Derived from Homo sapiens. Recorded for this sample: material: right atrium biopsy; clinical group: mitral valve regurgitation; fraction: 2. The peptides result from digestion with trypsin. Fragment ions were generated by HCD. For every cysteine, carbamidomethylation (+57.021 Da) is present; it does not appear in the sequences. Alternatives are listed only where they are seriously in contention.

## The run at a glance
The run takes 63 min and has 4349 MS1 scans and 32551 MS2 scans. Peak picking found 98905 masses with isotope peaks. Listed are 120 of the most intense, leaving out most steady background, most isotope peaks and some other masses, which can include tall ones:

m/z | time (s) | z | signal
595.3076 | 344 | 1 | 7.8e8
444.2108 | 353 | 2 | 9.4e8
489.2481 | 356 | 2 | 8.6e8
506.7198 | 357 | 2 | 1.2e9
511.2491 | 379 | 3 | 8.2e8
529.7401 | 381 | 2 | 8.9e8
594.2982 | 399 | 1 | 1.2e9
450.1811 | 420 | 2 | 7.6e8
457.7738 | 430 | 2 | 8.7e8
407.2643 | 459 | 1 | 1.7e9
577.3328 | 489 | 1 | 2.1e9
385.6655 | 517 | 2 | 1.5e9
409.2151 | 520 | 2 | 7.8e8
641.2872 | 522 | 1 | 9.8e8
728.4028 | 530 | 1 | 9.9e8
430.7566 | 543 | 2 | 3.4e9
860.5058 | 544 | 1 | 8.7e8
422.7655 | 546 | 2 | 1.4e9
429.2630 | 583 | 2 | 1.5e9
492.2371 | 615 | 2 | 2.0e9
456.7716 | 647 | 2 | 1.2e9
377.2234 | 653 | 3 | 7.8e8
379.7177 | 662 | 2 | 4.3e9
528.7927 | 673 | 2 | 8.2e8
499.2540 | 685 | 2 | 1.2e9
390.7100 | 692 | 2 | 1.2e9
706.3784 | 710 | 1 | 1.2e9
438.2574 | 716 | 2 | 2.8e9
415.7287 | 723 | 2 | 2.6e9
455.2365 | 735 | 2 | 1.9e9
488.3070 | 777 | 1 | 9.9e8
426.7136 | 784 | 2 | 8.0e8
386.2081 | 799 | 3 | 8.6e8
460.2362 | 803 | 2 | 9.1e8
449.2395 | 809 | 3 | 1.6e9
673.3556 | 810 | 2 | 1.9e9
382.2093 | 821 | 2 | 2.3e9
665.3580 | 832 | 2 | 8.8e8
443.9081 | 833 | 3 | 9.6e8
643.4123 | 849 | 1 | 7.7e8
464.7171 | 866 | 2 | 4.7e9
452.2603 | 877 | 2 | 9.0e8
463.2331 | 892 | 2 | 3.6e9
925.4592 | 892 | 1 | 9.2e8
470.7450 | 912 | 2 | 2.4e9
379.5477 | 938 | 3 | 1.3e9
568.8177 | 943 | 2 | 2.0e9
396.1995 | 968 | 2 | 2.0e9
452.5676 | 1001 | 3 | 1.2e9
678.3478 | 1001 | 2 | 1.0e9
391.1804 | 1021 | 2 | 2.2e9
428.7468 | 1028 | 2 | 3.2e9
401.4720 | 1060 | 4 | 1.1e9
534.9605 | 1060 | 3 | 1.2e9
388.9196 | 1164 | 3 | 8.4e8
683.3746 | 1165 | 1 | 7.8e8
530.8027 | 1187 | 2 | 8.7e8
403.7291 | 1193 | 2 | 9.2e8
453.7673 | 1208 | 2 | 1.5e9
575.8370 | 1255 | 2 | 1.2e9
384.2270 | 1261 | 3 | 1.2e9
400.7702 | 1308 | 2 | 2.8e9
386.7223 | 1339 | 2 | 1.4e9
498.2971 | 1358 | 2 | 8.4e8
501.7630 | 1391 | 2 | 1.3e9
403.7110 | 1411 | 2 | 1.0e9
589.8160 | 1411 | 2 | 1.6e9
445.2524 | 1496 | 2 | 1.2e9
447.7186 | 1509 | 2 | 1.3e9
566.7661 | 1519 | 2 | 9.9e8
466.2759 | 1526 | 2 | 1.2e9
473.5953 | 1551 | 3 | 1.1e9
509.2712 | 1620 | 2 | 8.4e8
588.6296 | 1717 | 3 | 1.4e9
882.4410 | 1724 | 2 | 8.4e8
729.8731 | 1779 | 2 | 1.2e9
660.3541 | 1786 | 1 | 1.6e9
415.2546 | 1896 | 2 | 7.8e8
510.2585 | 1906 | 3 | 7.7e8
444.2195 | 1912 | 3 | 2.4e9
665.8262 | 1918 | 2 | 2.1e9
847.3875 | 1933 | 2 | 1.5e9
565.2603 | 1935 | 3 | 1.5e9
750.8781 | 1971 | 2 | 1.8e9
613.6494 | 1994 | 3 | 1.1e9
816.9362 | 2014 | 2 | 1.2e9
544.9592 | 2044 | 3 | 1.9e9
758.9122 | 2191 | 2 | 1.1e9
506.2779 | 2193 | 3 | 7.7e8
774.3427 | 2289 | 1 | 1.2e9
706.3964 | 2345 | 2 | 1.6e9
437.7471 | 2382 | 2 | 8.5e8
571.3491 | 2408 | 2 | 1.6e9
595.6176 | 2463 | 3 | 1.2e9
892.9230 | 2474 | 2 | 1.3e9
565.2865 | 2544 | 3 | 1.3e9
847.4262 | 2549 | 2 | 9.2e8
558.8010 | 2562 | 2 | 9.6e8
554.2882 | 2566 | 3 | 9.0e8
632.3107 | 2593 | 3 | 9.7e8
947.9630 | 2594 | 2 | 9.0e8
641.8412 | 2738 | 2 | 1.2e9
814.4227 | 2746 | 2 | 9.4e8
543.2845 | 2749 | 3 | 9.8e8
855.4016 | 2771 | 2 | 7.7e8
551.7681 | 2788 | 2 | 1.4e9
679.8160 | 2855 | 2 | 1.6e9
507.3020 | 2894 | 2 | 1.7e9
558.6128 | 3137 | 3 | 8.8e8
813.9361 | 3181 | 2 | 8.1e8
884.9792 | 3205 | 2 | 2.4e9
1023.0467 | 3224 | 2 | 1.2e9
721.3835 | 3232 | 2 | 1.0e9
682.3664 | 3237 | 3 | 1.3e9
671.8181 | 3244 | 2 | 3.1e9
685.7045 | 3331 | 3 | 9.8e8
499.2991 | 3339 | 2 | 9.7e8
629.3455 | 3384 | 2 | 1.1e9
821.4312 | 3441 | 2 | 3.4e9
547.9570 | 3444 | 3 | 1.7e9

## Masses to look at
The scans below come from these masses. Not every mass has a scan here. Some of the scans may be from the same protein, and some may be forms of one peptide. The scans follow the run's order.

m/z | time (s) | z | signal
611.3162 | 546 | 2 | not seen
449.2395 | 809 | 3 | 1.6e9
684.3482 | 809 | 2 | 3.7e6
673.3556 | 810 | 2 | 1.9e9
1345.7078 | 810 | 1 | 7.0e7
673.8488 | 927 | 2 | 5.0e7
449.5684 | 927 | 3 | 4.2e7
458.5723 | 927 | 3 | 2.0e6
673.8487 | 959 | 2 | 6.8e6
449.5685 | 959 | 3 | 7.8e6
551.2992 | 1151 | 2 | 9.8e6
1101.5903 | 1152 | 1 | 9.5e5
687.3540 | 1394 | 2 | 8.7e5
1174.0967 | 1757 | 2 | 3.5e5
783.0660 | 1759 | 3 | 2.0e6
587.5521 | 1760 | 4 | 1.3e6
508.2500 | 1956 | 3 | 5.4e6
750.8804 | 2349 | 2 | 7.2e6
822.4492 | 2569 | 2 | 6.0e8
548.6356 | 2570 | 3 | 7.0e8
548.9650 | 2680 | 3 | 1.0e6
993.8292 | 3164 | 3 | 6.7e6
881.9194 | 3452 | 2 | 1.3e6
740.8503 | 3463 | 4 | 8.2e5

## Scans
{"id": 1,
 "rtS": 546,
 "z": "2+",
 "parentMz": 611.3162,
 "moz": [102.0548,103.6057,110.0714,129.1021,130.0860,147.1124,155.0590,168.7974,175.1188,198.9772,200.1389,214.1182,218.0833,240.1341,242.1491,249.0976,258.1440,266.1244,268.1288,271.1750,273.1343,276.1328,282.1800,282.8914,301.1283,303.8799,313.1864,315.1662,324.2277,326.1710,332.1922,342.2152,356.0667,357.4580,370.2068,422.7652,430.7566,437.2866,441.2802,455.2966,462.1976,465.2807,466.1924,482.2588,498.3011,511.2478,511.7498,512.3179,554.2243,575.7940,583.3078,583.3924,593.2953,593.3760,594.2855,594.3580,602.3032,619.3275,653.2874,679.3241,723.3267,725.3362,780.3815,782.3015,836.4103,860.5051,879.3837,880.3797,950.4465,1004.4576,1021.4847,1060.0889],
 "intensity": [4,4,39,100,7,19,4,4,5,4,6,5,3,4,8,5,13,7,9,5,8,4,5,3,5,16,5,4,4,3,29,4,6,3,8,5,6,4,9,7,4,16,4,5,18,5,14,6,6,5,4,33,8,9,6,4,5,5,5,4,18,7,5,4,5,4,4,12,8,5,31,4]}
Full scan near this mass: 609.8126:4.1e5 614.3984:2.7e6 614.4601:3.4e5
Peak assignments: y1 +R 175.1188, y3 +MC 466.1924, y4 +K 594.2855, y5 +E 723.3267, y6 +L 836.4103, y7 +N 950.4465, y8 +A 1021.4847, y8++ 511.2478, b2 +AK 200.1389, b3 +A 271.1750, b5 +NL 498.3011, y8-NH3 1004.4576, parent-NH3++ 602.3032, imm(E) 102.0548, y8++ 13C 511.7498
Shortlist:
1. AKANLEKMCR via the M+1 peak [99%]
From: Myosin-7 (MYH7, P12883)

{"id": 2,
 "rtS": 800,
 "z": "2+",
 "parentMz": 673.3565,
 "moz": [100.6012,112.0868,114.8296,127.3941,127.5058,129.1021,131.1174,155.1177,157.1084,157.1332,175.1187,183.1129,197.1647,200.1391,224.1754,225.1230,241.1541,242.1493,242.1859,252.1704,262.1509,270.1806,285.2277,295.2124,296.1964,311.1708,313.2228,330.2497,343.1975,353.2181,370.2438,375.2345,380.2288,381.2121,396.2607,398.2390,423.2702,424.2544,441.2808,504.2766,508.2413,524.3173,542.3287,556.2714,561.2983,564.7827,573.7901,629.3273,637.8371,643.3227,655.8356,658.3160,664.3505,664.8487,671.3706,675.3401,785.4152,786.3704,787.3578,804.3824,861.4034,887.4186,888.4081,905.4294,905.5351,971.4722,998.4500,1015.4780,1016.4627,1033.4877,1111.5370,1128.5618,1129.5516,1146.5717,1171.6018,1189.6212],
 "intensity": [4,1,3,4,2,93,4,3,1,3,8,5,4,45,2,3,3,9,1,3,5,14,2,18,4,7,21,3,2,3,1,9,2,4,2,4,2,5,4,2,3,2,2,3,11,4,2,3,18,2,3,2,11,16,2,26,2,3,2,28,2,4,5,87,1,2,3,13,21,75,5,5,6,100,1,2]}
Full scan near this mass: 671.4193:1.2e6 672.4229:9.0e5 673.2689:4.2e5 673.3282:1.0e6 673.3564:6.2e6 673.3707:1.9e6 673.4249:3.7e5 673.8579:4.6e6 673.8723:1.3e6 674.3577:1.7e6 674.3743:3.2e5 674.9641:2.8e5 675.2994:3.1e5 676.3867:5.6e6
Peak assignments: y1 +R 175.1187, y2 +S 262.1509, y3 +L 375.2345, y4 +E 504.2766, y5 +G 561.2983, y6 +N 675.3401, y7 +E 804.3824, y8 +T 905.4294, y9 +Q 1033.4877, y10 +L 1146.5717, y10++ 573.7901, y11++ +K 637.8371, b2 +AK 200.1391, b3 +L 313.2228, b4 +Q 441.2808, b5 +T 542.3287, b6 +E 671.3706, b7 +N 785.4152, b9 +GE 971.4722, b11 +LS 1171.6018, y1-H2O 157.1084, y6-NH3 658.3160, y7-H2O 786.3704, y7-NH3 787.3578, y8-H2O 887.4186, y8-NH3 888.4081, y9-H2O 1015.4780, y9-NH3 1016.4627, y9-H2O++ 508.2413, y10-H2O 1128.5618, y10-NH3 1129.5516, y10-H2O++ 564.7827, y11-NH3++ 629.3273, b2-NH3 183.1129, b3-H2O 295.2124, b3-NH3 296.1964, b4-H2O 423.2702, b4-NH3 424.2544, b5-H2O 524.3173, a3 285.2277, parent-H2O++ 664.3505, parent-NH3++ 664.8487, LQ internal 242.1493, KL internal 242.1859, LQT internal 343.1975, KLQ internal 370.2438, imm(R-NH3) 112.0868
Shortlist:
1. AKLQTENGELSR [99%]
From: Myosin-7 (MYH7, P12883)

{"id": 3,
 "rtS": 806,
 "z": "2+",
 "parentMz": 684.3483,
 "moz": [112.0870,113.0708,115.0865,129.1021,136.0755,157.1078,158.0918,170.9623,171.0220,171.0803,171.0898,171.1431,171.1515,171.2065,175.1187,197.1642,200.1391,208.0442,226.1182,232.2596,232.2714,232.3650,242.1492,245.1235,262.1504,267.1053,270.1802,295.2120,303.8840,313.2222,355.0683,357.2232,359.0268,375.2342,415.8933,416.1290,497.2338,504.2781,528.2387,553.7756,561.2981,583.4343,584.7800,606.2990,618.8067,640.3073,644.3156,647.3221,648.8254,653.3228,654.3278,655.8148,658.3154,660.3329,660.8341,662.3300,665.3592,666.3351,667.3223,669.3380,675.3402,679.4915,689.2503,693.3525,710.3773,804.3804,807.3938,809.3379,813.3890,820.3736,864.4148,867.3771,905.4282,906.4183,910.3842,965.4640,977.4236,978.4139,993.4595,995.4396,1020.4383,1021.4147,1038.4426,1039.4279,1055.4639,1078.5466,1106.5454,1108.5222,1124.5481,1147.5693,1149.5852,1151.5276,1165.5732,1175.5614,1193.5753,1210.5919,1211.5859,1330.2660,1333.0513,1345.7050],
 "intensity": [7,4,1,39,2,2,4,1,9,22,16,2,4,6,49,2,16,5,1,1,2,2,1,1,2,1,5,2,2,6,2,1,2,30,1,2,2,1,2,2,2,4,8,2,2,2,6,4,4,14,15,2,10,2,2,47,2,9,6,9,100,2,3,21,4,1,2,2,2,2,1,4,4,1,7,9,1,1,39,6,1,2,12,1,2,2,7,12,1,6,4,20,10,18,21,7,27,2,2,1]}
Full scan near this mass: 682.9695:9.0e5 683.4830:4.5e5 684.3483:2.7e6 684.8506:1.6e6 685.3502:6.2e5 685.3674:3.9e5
Peak assignments: no assignments
Shortlist: unassigned

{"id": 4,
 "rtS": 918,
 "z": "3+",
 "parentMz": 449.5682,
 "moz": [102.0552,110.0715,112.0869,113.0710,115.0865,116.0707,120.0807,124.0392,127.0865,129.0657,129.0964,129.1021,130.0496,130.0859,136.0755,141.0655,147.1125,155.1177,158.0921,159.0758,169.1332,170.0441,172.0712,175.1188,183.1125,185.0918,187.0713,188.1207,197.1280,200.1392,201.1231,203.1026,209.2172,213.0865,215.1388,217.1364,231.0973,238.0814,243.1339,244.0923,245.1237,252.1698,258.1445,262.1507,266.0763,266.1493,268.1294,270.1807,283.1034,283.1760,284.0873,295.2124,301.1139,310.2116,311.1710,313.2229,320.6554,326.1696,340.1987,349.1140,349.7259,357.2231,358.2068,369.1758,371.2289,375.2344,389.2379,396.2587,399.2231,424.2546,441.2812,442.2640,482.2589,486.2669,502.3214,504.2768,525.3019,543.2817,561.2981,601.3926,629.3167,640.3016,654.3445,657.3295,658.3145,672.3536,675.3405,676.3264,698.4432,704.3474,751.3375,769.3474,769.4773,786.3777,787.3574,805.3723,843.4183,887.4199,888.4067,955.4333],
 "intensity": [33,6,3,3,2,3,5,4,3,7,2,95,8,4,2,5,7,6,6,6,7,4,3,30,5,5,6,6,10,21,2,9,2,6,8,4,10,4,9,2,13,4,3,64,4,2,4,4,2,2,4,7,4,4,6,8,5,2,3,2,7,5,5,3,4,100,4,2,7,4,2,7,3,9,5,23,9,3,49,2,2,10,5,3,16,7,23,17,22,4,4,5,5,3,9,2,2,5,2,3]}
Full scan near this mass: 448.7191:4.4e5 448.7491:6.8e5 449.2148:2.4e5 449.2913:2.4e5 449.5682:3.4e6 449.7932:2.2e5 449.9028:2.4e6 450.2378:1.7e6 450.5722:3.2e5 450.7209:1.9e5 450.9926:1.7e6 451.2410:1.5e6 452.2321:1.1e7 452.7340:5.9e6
Relative to scan 2, the neutral mass is about 0.98 Da heavier. Recurring here: scan 2's b2, b3, y1, y2, y3, y4, y5 and y6. Shifted by that mass: that scan's b4 to 442.2640, b6 to 672.3536.
Peak assignments: y1 +R 175.1188, y2 +S 262.1507, y3 +L 375.2344, y3++ 188.1207, y4 +E 504.2768, y5 +G 561.2981, y6 +N 675.3405, b2 +AK 200.1392, b3 +L 313.2229, b4 +Q[Deamidated] 442.2640, b6 +TE 672.3536, b8 +NG 843.4183, b10++ +EL 543.2817, y1-NH3 158.0921, y2-NH3 245.1237, y3-H2O 357.2231, y3-NH3 358.2068, y4-H2O 486.2669, y6-H2O 657.3295, y6-NH3 658.3145, y7-H2O 786.3777, y7-NH3 787.3574, y8-H2O 887.4199, y8-NH3 888.4067, b2-NH3 183.1125, b3-H2O 295.2124, b4-H2O 424.2546, b5-H2O 525.3019, b6-H2O 654.3445, b9-NH3 955.4333, GE-CO internal 159.0758, NG internal 172.0712, GE internal 187.0713, LS internal 201.1231, Q[Deamidated]T-CO internal 203.1026, Q[Deamidated]T-H2O internal 213.0865, LQ[Deamidated]-CO internal 215.1388, Q[Deamidated]T internal 231.0973, LQ[Deamidated] internal 243.1339, EN internal 244.0923, ENG-H2O internal 283.1034, ENG internal 301.1139, KLQ[Deamidated] internal 371.2289, imm(E) 102.0552, imm(R-NH3) 112.0869
Shortlist:
1. AKLQ[Deamidated]TENGELSR [98%]
From: Myosin-7 (MYH7, P12883)

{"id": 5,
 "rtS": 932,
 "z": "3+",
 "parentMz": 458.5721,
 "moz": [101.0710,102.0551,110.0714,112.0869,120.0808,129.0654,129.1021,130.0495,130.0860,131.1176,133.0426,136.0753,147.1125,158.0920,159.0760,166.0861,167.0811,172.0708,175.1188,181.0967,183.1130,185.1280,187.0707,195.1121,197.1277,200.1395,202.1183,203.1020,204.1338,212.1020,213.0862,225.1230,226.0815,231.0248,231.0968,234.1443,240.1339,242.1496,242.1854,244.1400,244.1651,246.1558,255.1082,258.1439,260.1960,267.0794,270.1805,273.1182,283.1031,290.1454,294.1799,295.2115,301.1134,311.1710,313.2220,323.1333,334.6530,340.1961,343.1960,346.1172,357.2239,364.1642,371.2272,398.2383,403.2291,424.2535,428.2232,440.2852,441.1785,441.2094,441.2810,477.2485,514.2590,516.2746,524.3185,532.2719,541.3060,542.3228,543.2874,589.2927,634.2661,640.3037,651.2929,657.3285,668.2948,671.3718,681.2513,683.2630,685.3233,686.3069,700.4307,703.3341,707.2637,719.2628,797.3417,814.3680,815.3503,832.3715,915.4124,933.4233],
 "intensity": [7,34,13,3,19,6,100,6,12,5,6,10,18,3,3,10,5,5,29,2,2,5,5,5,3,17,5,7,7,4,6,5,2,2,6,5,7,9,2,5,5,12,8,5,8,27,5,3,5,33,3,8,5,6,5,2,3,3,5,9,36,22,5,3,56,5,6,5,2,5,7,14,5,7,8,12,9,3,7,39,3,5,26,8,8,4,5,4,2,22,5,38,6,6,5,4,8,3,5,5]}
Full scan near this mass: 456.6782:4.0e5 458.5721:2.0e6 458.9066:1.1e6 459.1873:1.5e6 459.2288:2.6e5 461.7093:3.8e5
Compared with scan 2, the neutral mass is about 28.00 Da heavier. Recurring here: that scan's b2, b3, b4, b5, b6 and y1. Moved by the same mass: that scan's y2 to 290.1454, y3 to 403.2291, y4 to 532.2719, y5 to 589.2927, y6 to 703.3341.
Peak assignments: y1 +R 175.1188, y2 +S[Formyl] 290.1454, y3 +L 403.2291, y3++ 202.1183, y4 +E 532.2719, y5 +G 589.2927, y6 +N 703.3341, y7 +E 832.3715, y8 +T 933.4233, b2 +AK 200.1395, b3 +L 313.2220, b4 +Q 441.2810, b5 +T 542.3228, b6 +E 671.3718, y1-NH3 158.0920, y2-NH3 273.1182, y4-H2O 514.2590, y6-H2O 685.3233, y6-NH3 686.3069, y7-H2O 814.3680, y7-NH3 815.3503, y8-H2O 915.4124, b2-NH3 183.1130, b3-H2O 295.2115, b4-NH3 424.2535, b5-H2O 524.3185, ENG-H2O internal 283.1031, ENG internal 301.1134, LQT internal 343.1960, imm(Q) 101.0710, imm(E) 102.0551, imm(R-NH3) 112.0869
Shortlist:
1. AKLQTENGELS[Formyl]R [90%]
From: Myosin-7 (MYH7, P12883)

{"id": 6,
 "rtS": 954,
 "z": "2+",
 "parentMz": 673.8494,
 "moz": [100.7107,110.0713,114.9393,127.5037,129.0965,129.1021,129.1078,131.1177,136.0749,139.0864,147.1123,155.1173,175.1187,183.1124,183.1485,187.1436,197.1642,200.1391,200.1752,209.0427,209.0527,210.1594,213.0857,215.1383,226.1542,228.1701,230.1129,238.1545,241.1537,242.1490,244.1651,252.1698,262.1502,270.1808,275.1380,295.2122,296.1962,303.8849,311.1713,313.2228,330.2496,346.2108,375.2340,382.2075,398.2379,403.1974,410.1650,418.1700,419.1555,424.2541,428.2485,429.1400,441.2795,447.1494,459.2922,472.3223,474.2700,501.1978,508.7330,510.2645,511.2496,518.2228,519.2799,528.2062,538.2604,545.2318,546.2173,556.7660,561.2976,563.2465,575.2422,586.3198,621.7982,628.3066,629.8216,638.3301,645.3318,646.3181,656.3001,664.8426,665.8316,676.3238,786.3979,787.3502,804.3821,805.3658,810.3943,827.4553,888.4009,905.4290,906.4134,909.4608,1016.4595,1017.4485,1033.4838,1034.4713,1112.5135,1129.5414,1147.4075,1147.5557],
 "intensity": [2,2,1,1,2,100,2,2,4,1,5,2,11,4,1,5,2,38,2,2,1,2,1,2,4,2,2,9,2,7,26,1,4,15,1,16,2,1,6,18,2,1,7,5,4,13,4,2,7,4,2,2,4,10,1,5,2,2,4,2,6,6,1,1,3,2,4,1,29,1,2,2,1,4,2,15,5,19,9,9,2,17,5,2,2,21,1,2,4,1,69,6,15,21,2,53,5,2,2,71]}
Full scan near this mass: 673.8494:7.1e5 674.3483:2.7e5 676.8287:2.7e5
The same neutral mass as scan 4, at another charge. A modification may sit on another residue here, which would move the fragments between the two sites. Recurring here: scan 4's b2, b3, y1, y2, y3 and y5.
Peak assignments: y1 +R 175.1187, y2 +S 262.1502, y3 +L 375.2340, y5 +GE 561.2976, y6 +N[Deamidated] 676.3238, y7 +E 805.3658, y8 +T 906.4134, y9 +Q 1034.4713, y10 +L 1147.5557, y11++ +K 638.3301, b2 +AK 200.1391, b3 +L 313.2228, b4 +Q 441.2795, b7 +TEN[Deamidated] 786.3979, y7-H2O 787.3502, y8-H2O 888.4009, y9-H2O 1016.4595, y9-NH3 1017.4485, y9-H2O++ 508.7330, y10-H2O 1129.5414, y11-NH3++ 629.8216, b2-NH3 183.1124, b3-H2O 295.2122, b3-NH3 296.1962, b4-NH3 424.2541, parent-H2O++ 664.8426, QT internal 230.1129, LQ internal 242.1490
Shortlist:
1. AKLQTEN[Deamidated]GELSR [99%]
From: Myosin-7 (MYH7, P12883)

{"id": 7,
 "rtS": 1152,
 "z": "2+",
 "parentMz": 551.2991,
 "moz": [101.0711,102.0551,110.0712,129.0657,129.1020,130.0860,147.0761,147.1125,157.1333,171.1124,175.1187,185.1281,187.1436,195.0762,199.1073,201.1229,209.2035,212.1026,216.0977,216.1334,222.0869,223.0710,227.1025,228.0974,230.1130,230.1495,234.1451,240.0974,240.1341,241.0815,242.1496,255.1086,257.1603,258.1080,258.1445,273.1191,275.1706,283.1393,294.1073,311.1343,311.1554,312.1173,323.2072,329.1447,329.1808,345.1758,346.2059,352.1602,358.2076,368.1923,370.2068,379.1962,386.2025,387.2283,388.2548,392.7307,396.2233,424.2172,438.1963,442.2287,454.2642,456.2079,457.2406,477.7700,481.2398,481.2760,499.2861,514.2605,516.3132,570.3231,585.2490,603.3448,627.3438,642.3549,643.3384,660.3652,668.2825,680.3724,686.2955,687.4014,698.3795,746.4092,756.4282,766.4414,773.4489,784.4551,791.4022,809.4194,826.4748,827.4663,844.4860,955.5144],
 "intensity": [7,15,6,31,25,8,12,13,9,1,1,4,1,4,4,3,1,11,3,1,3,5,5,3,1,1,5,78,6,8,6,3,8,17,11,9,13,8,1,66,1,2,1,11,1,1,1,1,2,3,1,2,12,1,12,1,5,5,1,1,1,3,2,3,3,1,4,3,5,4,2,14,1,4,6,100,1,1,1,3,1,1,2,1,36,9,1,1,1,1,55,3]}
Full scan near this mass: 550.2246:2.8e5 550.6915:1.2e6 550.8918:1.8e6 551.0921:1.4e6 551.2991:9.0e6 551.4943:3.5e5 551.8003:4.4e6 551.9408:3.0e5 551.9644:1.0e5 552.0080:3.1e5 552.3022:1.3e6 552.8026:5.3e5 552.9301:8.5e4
Peak assignments: y1 +K 147.1125, y2 +Q 275.1706, y3 +L 388.2548, y4 +Q 516.3132, y5 +S 603.3448, y6 +G 660.3652, y7 +L 773.4489, y7++ 387.2283, y8 +A 844.4860, b2 +EQ 258.1080, b3 +A 329.1447, b4 +L 442.2287, y1-H2O 129.1020, y1-NH3 130.0860, y2-H2O 257.1603, y2-NH3 258.1445, y4-NH3 499.2861, y6-H2O 642.3549, y6-NH3 643.3384, y7-NH3 756.4282, y8-H2O 826.4748, y8-NH3 827.4663, y9-NH3 955.5144, y9-H2O++ 477.7700, b2-H2O 240.0974, b2-NH3 241.0815, b3-H2O 311.1343, b3-NH3 312.1173, b4-H2O 424.2172, b5-H2O 481.2398, b8-H2O 809.4194, a1 102.0551, a2 230.1130, AL-CO internal 157.1333, LG internal 171.1124, AL internal 185.1281, SQ internal 216.0977, QL internal 242.1496, GSQ-H2O internal 255.1086, GSQ internal 273.1191, SQL internal 329.1808, QLQ internal 370.2068, LGSQ internal 386.2025, SQLQ internal 457.2406, imm(Q) 101.0711
Shortlist:
1. EQALGSQLQK [99%]
From: Myosin-7 (MYH7, P12883)

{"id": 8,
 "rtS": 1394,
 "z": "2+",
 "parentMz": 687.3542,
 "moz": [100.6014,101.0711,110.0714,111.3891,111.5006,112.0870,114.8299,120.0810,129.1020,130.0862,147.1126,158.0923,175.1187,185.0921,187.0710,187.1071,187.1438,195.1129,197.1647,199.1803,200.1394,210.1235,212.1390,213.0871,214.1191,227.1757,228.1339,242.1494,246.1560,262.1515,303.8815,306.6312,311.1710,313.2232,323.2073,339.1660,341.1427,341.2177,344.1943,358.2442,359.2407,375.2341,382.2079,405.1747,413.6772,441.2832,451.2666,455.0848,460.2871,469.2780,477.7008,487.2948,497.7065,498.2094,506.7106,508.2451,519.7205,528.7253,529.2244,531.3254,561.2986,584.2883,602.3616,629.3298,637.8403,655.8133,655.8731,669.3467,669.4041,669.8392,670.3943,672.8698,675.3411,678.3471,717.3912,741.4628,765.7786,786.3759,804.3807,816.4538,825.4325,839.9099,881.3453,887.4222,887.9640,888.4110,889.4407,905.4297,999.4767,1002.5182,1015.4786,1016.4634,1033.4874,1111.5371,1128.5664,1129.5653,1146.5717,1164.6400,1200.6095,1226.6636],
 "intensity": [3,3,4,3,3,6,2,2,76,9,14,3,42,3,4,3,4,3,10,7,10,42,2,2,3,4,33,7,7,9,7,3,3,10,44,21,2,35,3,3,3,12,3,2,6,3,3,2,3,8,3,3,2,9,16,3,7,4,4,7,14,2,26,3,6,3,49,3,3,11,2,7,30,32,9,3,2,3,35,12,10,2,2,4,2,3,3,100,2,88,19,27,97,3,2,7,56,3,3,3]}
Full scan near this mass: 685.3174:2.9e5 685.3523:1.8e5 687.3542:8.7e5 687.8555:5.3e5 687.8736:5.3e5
Compared with scan 2, the neutral mass is about 28.00 Da heavier. Shared peaks include that scan's y3, y5, y6, y7, y8, y9, y10 and y11++. Moved by the same mass: that scan's b2 to 228.1339, b3 to 341.2177, b4 to 469.2780, b9 to 999.4767.
Peak assignments: y1 +R 175.1187, y2 +S 262.1515, y3 +L 375.2341, y5 +GE 561.2986, y6 +N 675.3411, y7 +E 804.3807, y8 +T 905.4297, y9 +Q 1033.4874, y10 +L 1146.5717, y11++ +K 637.8403, b2 +[Formyl]-AK 228.1339, b3 +L 341.2177, b4 +Q 469.2780, b9 999.4767, y1-NH3 158.0923, y7-H2O 786.3759, y8-H2O 887.4222, y8-NH3 888.4110, y9-H2O 1015.4786, y9-NH3 1016.4634, y9-H2O++ 508.2451, y10-H2O 1128.5664, y11-NH3++ 629.3298, b2-H2O 210.1235, b3-H2O 323.2073, b4-H2O 451.2666, a2 200.1394, a3 313.2232, a4 441.2832, parent-H2O++ 678.3471, GE internal 187.0710, LQ internal 242.1494, imm(Q) 101.0711, imm(R-NH3) 112.0870
Shortlist:
1. [Formyl]-AKLQTENGELSR [85%]
From: Myosin-7 (MYH7, P12883)

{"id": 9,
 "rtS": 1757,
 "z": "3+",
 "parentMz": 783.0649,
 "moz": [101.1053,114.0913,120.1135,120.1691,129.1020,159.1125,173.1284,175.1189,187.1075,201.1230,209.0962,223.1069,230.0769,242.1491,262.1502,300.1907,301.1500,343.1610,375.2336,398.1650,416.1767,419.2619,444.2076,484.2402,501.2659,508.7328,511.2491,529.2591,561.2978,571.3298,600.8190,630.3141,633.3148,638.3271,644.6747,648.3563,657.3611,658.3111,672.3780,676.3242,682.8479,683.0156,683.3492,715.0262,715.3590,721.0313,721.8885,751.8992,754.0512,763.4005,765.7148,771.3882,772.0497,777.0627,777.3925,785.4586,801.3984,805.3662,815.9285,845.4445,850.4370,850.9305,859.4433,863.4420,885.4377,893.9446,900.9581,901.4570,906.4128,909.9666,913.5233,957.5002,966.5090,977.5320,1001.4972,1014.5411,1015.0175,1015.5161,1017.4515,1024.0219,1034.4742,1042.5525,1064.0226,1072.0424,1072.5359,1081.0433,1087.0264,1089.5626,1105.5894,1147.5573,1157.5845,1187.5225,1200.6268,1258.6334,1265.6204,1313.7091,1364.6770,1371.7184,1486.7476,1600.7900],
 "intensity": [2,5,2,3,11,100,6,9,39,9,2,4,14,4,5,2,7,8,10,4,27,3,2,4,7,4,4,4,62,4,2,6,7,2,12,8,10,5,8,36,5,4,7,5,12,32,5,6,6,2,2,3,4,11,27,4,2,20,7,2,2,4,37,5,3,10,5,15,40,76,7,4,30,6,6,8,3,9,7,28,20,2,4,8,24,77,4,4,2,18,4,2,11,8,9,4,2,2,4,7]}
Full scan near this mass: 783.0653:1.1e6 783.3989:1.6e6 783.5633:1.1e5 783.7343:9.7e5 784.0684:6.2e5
Against scan 6, this peptide measures about 1000.49 Da heavier. Recurring here: scan 6's y3, y5, y6, y7, y8, y9, y10 and y11++. Shifted by that mass: that scan's b2 to 1200.6268 (b11 here), b3 to 1313.7091 (b12 here).
Peak assignments: y1 +R 175.1189, y2 +S 262.1502, y3 +L 375.2336, y5 +GE 561.2978, y6 +N[Deamidated] 676.3242, y7 +E 805.3662, y8 +T 906.4128, y9 +Q 1034.4742, y10 +L 1147.5573, y11++ +K 638.3271, y13++ +RA 751.8992, y14++ +Q 815.9285, y15++ +S 859.4433, y16++ +T 909.9666, y17++ +L 966.5090, y18++ +D 1024.0219, y18+++ 683.0156, y19++ +N 1081.0433, y19+++ 721.0313, y20+++ +V 754.0512, b2 +SV 187.1075, b3 +N 301.1500, b4 +D 416.1767, b5 +L 529.2591, b6 +T 630.3141, b9 +SQR 1001.4972, b10 +A 1072.5359, b11 +K 1200.6268, b11++ 600.8190, b12 +L 1313.7091, b12++ 657.3611, b16++ 893.9446, y6-H2O 658.3111, y9-NH3 1017.4515, y9-H2O++ 508.7328, y11-NH3 1258.6334, y15-H2O++ 850.4370, y15-NH3++ 850.9305, y16-H2O++ 900.9581, y16-NH3++ 901.4570, y17-H2O++ 957.5002, y18-H2O++ 1015.0175, y18-NH3++ 1015.5161, y19-H2O++ 1072.0424, b4-H2O 398.1650, b5-H2O 511.2491, b12-H2O++ 648.3563, b14-NH3++ 763.4005, b16-NH3++ 885.4377, a2 159.1125, a5 501.2659, parent-H2O+++ 777.0627, parent-NH3+++ 777.3925, LS-CO internal 173.1284, LS internal 201.1230, ND internal 230.0769, LQ internal 242.1491, NDL internal 343.1610, NDLT internal 444.2076, y18+++ 13C 683.3492
Shortlist:
1. SVNDLTSQRAKLQTEN[Deamidated]GELSR [99%]
From: Myosin-7 (MYH7, P12883)

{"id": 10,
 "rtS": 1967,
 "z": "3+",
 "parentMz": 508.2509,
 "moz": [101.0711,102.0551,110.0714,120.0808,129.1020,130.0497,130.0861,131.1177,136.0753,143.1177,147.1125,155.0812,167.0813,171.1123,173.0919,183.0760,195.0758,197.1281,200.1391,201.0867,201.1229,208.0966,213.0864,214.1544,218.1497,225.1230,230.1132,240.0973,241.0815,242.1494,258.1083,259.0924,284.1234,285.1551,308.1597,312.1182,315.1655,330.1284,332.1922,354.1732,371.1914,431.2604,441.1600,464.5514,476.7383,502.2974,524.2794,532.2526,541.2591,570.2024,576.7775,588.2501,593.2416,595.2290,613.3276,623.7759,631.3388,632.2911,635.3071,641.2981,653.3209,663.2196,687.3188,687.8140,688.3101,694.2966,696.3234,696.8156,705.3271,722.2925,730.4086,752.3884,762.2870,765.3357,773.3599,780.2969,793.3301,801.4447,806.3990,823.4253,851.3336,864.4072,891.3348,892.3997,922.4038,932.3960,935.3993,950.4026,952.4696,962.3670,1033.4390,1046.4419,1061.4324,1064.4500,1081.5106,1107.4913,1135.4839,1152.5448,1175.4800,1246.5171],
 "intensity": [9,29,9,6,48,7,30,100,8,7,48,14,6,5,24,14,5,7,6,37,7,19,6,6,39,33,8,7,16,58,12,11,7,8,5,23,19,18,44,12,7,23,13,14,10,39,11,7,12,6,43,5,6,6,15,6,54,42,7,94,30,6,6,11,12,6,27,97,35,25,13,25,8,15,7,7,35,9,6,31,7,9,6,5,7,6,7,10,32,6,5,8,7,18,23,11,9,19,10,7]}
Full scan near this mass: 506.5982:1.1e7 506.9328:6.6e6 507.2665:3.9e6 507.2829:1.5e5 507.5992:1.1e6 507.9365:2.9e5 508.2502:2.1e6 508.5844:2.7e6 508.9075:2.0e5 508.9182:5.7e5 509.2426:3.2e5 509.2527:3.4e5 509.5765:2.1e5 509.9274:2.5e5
Peak assignments: y1 +K 147.1125, y2 +A 218.1497, y3 +N 332.1922, y4 +V 431.2604, y5 +A 502.2974, y6 +E 631.3388, y7 +V 730.4086, y8 +A 801.4447, y9 +E[Cation:Na] 952.4696, y9++ 476.7383, y10 +E 1081.5106, y10++ 541.2591, y11 +A 1152.5448, y11++ 576.7775, y12++ +E 641.2981, y13++ +Q 705.3271, b2 +LQ 242.1494, b3 +E 371.1914, b6 +AEE[Cation:Na] 722.2925, b7 +A 793.3301, b8 +V 892.3997, y1-H2O 129.1020, y1-NH3 130.0861, y2-H2O 200.1391, y2-NH3 201.1229, y3-NH3 315.1655, y6-H2O 613.3276, y10-H2O++ 532.2526, y12-H2O++ 632.2911, y13-H2O++ 696.3234, y13-NH3++ 696.8156, b2-NH3 225.1230, a2 214.1544, a6 694.2966, a7 765.3357, a8 864.4072, AV-CO internal 143.1177, AV internal 171.1123, EA-CO internal 173.0919, EA-H2O internal 183.0760, EA internal 201.0867, QE-CO internal 230.1132, QE-H2O internal 240.0973, QE internal 258.1083, AVN internal 285.1551, EAE-H2O internal 312.1182, EAE internal 330.1284, imm(Q) 101.0711, imm(E) 102.0551
Shortlist:
1. LQEAEEAVEAVNAK plus a sodium ion in place of a proton (+21.982 Da), site not determined [90%]
From: Myosin-7 (MYH7, P12883)

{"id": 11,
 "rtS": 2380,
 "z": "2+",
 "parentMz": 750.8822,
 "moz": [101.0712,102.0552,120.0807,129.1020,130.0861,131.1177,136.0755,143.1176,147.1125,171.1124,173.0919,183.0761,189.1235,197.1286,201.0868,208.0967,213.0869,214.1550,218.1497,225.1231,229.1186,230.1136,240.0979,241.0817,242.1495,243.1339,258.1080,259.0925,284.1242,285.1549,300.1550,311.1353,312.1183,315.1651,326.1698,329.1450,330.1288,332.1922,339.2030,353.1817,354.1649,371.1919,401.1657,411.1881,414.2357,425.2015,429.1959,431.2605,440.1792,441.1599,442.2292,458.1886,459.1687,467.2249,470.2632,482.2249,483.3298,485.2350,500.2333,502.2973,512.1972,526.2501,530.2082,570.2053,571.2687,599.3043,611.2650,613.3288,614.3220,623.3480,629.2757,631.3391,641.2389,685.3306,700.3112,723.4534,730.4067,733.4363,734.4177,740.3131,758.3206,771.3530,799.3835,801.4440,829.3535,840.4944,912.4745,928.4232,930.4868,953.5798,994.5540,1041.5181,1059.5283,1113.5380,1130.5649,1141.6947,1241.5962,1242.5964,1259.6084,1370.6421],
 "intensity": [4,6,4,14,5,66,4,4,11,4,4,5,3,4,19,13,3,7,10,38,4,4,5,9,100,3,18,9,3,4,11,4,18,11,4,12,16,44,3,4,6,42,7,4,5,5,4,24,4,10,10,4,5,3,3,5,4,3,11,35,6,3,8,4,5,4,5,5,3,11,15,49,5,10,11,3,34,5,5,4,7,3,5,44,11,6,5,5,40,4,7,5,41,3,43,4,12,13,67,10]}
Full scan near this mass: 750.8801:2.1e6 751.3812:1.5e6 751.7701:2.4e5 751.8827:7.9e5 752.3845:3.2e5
Compared with scan 10, the neutral mass is about 21.98 Da lighter. Recurring here: scan 10's y1, y2, y3, y4, y5, y6, y7 and y8. Shifted by that mass: that scan's b6 to 700.3112, b7 to 771.3530, y9 to 930.4868, y10 to 1059.5283, y11 to 1130.5649.
Peak assignments: y1 +K 147.1125, y2 +A 218.1497, y3 +N 332.1922, y4 +V 431.2605, y5 +A 502.2973, y6 +E 631.3391, y7 +V 730.4067, y8 +A 801.4440, y9 +E 930.4868, y10 +E 1059.5283, y11 +A 1130.5649, y12 +E 1259.6084, b2 +LQ 242.1495, b3 +E 371.1919, b4 +A 442.2292, b5 +E 571.2687, b6 +E 700.3112, b7 +A 771.3530, y1-H2O 129.1020, y1-NH3 130.0861, y3-NH3 315.1651, y4-NH3 414.2357, y6-H2O 613.3288, y9-H2O 912.4745, y10-H2O 1041.5181, y11-NH3 1113.5380, y12-H2O 1241.5962, y13-NH3 1370.6421, y13-H2O++ 685.3306, b2-NH3 225.1231, b3-H2O 353.1817, b3-NH3 354.1649, b4-NH3 425.2015, a2 214.1550, AV-CO internal 143.1176, AV internal 171.1124, EA-CO internal 173.0919, EA-H2O internal 183.0761, EA internal 201.0868, VE internal 229.1186, QE-CO internal 230.1136, QE-H2O internal 240.0979, EE-H2O internal 241.0817, QE internal 258.1080, EE internal 259.0925, AVN internal 285.1549, EAV internal 300.1550, QEA-H2O internal 311.1353, EAE-H2O internal 312.1183, QEA internal 329.1450, EAE internal 330.1288, AEEA internal 401.1657, EEAV internal 429.1959, QEAE internal 458.1886, EAEE internal 459.1687, imm(Q) 101.0712, imm(E) 102.0552, y12-H2O 13C 1242.5964
Shortlist:
1. LQEAEEAVEAVNAK [99%]
From: Myosin-7 (MYH7, P12883)

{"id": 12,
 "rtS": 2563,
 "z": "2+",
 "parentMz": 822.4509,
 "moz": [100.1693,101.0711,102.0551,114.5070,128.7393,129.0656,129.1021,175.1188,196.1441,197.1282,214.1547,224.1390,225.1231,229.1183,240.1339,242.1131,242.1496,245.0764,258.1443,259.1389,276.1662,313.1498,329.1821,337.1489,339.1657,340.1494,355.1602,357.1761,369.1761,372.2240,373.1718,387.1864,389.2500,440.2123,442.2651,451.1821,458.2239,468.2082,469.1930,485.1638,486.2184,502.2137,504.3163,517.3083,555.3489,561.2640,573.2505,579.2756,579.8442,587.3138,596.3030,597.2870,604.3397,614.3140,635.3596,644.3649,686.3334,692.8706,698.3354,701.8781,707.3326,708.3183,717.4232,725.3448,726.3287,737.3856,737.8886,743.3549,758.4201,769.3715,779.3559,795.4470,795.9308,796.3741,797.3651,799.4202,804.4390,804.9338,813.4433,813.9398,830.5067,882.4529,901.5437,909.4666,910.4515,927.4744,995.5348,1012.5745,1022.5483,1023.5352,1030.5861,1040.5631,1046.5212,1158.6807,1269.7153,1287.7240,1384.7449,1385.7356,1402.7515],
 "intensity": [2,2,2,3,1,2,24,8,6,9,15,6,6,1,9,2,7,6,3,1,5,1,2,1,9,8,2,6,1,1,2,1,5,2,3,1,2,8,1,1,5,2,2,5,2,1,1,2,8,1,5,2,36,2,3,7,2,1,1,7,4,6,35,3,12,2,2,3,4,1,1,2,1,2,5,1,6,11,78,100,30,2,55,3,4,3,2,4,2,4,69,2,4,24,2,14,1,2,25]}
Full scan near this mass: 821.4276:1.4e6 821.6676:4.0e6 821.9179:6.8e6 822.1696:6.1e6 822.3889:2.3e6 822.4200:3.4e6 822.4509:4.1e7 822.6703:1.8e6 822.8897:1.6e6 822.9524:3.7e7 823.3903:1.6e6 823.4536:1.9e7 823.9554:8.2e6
Peak assignments: y1 +R 175.1188, y2 +T 276.1662, y3 +L 389.2500, y4 +Q 517.3083, y5 +S 604.3397, y6 +I 717.4232, y7 +L 830.5067, y8 +A 901.5437, y9 +E 1030.5861, y10 +K 1158.6807, y10++ 579.8442, y11 +E 1287.7240, y11++ 644.3649, y12 +D 1402.7515, y12++ 701.8781, y13++ +L 758.4201, b2 +QL 242.1496, b3 +D 357.1761, b4 +E 486.2184, b5 +K 614.3140, b6 +E 743.3549, b8 +AL 927.4744, b9 +I 1040.5631, y2-NH3 259.1389, y3-NH3 372.2240, y5-NH3 587.3138, y9-H2O 1012.5745, y11-H2O 1269.7153, y11-H2O++ 635.3596, y12-H2O 1384.7449, y12-NH3 1385.7356, y12-H2O++ 692.8706, b2-H2O 224.1390, b2-NH3 225.1231, b3-H2O 339.1657, b3-NH3 340.1494, b4-H2O 468.2082, b4-NH3 469.1930, b5-H2O 596.3030, b5-NH3 597.2870, b6-H2O 725.3448, b6-NH3 726.3287, b7-H2O 796.3741, b7-NH3 797.3651, b8-H2O 909.4666, b8-NH3 910.4515, b9-H2O 1022.5483, b9-NH3 1023.5352, a1 101.0711, a2 214.1547, a3 329.1821, a4 458.2239, parent-H2O++ 813.4433, parent-NH3++ 813.9398, LD internal 229.1183, EK-H2O internal 240.1339, DE internal 245.0764, EK internal 258.1443, DEK-H2O internal 355.1602, EKE-H2O internal 369.1761, DEK internal 373.1718, EKE internal 387.1864, KEAL internal 442.2651, DEKE internal 502.2137, imm(E) 102.0551
Shortlist:
1. QLDEKEALISQLTR [99%]
From: Myosin-7 (MYH7, P12883)

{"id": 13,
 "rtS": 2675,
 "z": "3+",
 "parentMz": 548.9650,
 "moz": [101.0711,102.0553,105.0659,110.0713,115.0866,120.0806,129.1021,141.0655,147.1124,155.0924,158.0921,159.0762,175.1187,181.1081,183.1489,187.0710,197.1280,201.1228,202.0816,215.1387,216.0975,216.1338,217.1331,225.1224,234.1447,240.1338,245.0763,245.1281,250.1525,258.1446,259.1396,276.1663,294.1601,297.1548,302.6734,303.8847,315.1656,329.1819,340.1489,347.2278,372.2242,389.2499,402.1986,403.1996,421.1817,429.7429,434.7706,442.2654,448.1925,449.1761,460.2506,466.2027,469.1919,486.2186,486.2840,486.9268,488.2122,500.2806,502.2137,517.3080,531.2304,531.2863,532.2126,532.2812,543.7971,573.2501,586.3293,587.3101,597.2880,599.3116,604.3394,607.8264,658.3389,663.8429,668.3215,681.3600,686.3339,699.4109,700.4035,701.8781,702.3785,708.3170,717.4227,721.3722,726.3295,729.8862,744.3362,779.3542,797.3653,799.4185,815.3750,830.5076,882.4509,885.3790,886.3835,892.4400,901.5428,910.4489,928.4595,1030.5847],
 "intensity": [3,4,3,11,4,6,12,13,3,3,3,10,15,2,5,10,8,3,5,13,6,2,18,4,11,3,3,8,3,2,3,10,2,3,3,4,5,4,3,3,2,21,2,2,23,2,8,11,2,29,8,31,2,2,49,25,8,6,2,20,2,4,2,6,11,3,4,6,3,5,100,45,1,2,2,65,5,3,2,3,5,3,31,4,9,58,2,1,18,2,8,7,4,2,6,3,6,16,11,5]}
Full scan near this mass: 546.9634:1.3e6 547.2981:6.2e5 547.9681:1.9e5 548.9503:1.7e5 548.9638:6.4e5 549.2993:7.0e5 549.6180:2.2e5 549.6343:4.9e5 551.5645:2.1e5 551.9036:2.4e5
Compared with scan 12, the neutral mass is about 0.99 Da heavier. The peaks in common include scan 12's y3, y4, y5, y6, y7, y8, y9 and y12++. Moved by the same mass: scan 12's b6 to 744.3362, b8 to 928.4595.
Peak assignments: y1 +R 175.1187, y2 +T 276.1663, y3 +L 389.2499, y4 +Q 517.3080, y5 +S 604.3394, y5++ 302.6734, y6 +I 717.4227, y7 +L 830.5076, y8 +A 901.5428, y9 +E 1030.5847, y12++ +DEK 701.8781, b6 744.3362, b7 +A 815.3750, b8 +L 928.4595, y1-NH3 158.0921, y2-NH3 259.1396, y3-NH3 372.2242, y4-NH3 500.2806, y4-H2O++ 250.1525, y5-H2O 586.3293, y5-NH3 587.3101, y5-NH3++ 294.1601, y6-H2O 699.4109, y6-NH3 700.4035, y8-H2O++ 442.2654, b2-H2O 225.1224, b3-H2O 340.1489, b4-H2O 469.1919, b5-H2O 597.2880, b6-H2O 726.3295, b7-H2O 797.3653, b8-H2O 910.4489, a1 102.0553, a2 215.1387, KEA internal 329.1819, DEKE internal 502.2137, imm(Q) 101.0711
Shortlist:
1. Q[Deamidated]LDEKEALISQLTR [98%]
From: Myosin-7 (MYH7, P12883)

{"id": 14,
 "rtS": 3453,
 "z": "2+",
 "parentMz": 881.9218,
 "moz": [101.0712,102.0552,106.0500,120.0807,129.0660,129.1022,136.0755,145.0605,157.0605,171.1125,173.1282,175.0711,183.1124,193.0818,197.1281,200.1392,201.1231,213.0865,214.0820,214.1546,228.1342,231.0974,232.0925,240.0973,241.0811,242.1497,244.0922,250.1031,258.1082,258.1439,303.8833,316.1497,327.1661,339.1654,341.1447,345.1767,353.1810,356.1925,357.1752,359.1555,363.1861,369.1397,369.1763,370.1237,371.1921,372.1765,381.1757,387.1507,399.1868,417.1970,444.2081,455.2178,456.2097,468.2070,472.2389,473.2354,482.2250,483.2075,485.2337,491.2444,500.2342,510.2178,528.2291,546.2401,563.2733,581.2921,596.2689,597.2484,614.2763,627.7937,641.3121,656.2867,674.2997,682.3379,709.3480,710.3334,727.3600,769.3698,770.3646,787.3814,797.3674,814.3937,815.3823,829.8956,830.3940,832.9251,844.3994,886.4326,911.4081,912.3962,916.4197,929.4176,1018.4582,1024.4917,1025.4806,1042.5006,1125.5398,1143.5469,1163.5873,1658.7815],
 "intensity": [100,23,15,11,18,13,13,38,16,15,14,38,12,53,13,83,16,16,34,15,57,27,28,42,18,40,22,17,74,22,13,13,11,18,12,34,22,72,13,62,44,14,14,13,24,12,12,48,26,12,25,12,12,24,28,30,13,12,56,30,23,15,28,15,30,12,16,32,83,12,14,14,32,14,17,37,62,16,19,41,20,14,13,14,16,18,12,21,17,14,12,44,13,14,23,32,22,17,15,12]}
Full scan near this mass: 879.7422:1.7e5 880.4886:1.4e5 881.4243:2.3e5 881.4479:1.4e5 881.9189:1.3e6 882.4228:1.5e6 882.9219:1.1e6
Peak assignments: y1 +S 106.0500, y2 +S 193.0818, y3 +G 250.1031, y4 +L 363.1861, y5 +Q 491.2444, b2 +NL 228.1342, b3 +Q 356.1925, b4 +E 485.2337, b5 +E 614.2763, b6 +I 727.3600, b7 +S 814.3937, b8 +D 929.4176, b9 +L 1042.5006, b10 +T 1143.5469, y2-H2O 175.0711, y3-H2O 232.0925, y4-H2O 345.1767, y5-H2O 473.2354, y10-H2O 1018.4582, b3-NH3 339.1654, b4-NH3 468.2070, b5-H2O 596.2689, b5-NH3 597.2484, b6-H2O 709.3480, b6-NH3 710.3334, b7-NH3 797.3674, b8-H2O 911.4081, b8-NH3 912.3962, b9-H2O 1024.4917, b9-NH3 1025.4806, b10-H2O 1125.5398, a2 200.1392, GS internal 145.0605, LG internal 171.1125, IS-CO internal 173.1282, IS-H2O internal 183.1124, IS internal 201.1231, TE-H2O internal 213.0865, LQ-CO internal 214.1546, TE internal 231.0974, QE-H2O internal 240.0973, LQ internal 242.1497, QE internal 258.1082, LGS internal 258.1439, ISD internal 316.1497, TEQ-H2O internal 341.1447, LQE-H2O internal 353.1810, TEQ internal 359.1555, QEE-H2O internal 369.1397, LQE internal 371.1921, EEI internal 372.1765, QEE internal 387.1507, SDLT internal 417.1970, LTEQ internal 472.2389, LQEE internal 500.2342, imm(Q) 101.0712, imm(E) 102.0552
Shortlist:
1. NLQEEISDLTEQLGSS [99%]
From: Myosin-7 (MYH7, P12883)

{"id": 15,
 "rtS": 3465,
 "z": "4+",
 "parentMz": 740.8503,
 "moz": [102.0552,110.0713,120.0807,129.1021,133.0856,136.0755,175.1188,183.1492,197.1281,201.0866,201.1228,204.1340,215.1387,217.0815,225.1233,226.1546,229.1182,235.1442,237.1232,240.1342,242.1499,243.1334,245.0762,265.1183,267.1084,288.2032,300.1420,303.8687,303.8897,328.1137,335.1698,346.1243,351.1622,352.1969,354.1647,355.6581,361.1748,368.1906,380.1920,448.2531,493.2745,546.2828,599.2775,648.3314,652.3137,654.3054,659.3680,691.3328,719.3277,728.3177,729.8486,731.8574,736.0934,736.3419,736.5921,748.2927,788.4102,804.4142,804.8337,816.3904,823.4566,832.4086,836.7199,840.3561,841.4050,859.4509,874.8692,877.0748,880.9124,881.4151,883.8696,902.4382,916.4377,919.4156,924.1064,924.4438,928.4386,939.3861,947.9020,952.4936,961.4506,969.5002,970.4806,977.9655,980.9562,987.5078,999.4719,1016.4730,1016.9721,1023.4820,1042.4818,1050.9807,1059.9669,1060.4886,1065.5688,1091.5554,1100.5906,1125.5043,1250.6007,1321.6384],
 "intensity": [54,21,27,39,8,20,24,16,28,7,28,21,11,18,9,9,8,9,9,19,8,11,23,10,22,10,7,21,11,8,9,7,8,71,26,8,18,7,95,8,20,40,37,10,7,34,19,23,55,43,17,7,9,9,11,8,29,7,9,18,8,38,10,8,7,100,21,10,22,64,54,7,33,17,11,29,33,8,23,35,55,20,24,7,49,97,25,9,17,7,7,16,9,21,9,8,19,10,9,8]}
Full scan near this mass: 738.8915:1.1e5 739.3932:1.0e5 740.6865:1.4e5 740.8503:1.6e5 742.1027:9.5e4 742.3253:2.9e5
Peak assignments: y2 +GK 204.1340, y5 +HEE 599.2775, y5++ 300.1420, y6 +E 728.3177, y7 +L 841.4050, y8 +S 928.4386, y9 +A 999.4719, b2 +QL 242.1499, b15++ 881.4151, b18++ +AEA 1016.9721, b19++ +S 1060.4886, y1-H2O 129.1021, y6-H2O++ 355.6581, b2-NH3 225.1233, b3-NH3 354.1647, parent-H2O++++ 736.3419, parent-NH3++++ 736.5921, imm(E) 102.0552, imm(H) 110.0713
Shortlist:
1. QLEAEKM[Dioxidation]ELQSALEEAEASLEHEEGK [35%]
From: Myosin-7 (MYH7, P12883), if the peptide is right

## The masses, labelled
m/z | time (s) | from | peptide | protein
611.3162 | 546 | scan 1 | AKANLEKMCR via the M+1 peak | MYH7
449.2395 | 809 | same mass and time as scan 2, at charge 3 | AKLQTENGELSR | MYH7
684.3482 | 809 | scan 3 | no label | -
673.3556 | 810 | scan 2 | AKLQTENGELSR | MYH7
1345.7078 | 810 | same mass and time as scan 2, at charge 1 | AKLQTENGELSR | MYH7
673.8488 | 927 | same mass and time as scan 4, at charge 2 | AKLQ[Deamidated]TENGELSR | MYH7
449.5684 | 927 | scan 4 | AKLQ[Deamidated]TENGELSR | MYH7
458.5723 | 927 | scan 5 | AKLQTENGELS[Formyl]R | MYH7
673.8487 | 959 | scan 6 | AKLQTEN[Deamidated]GELSR | MYH7
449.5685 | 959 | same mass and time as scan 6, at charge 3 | AKLQTEN[Deamidated]GELSR | MYH7
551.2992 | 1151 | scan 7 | EQALGSQLQK | MYH7
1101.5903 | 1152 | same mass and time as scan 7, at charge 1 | EQALGSQLQK | MYH7
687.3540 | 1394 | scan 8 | [Formyl]-AKLQTENGELSR | MYH7
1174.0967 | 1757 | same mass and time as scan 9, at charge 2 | SVNDLTSQRAKLQTEN[Deamidated]GELSR | MYH7
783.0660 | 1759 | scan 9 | SVNDLTSQRAKLQTEN[Deamidated]GELSR | MYH7
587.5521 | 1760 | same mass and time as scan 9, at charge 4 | SVNDLTSQRAKLQTEN[Deamidated]GELSR | MYH7
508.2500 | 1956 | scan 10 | LQEAEEAVEAVNAK and a sodium ion in place of a proton (+21.982 Da), position not fixed by the fragments | MYH7
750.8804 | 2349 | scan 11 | LQEAEEAVEAVNAK | MYH7
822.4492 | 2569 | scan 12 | QLDEKEALISQLTR | MYH7
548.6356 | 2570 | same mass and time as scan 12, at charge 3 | QLDEKEALISQLTR | MYH7
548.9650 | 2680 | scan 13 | Q[Deamidated]LDEKEALISQLTR | MYH7
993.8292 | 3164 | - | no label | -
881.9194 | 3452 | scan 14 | NLQEEISDLTEQLGSS | MYH7
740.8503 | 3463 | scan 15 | QLEAEKM[Dioxidation]ELQSALEEAEASLEHEEGK (only a guess) | MYH7, if the peptide is right

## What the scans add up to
- Scans 1, 2, 4, 5, 6, 7, 8, 9, 10, 11, 12, 13 and 14: 7 peptides of Myosin-7 (MYH7, P12883). These scans cover residues 1097-1106, 1241-1250, 1269-1303, 1397-1410 and 1504-1519 of its 1935 residues. Scan 15 may belong here too.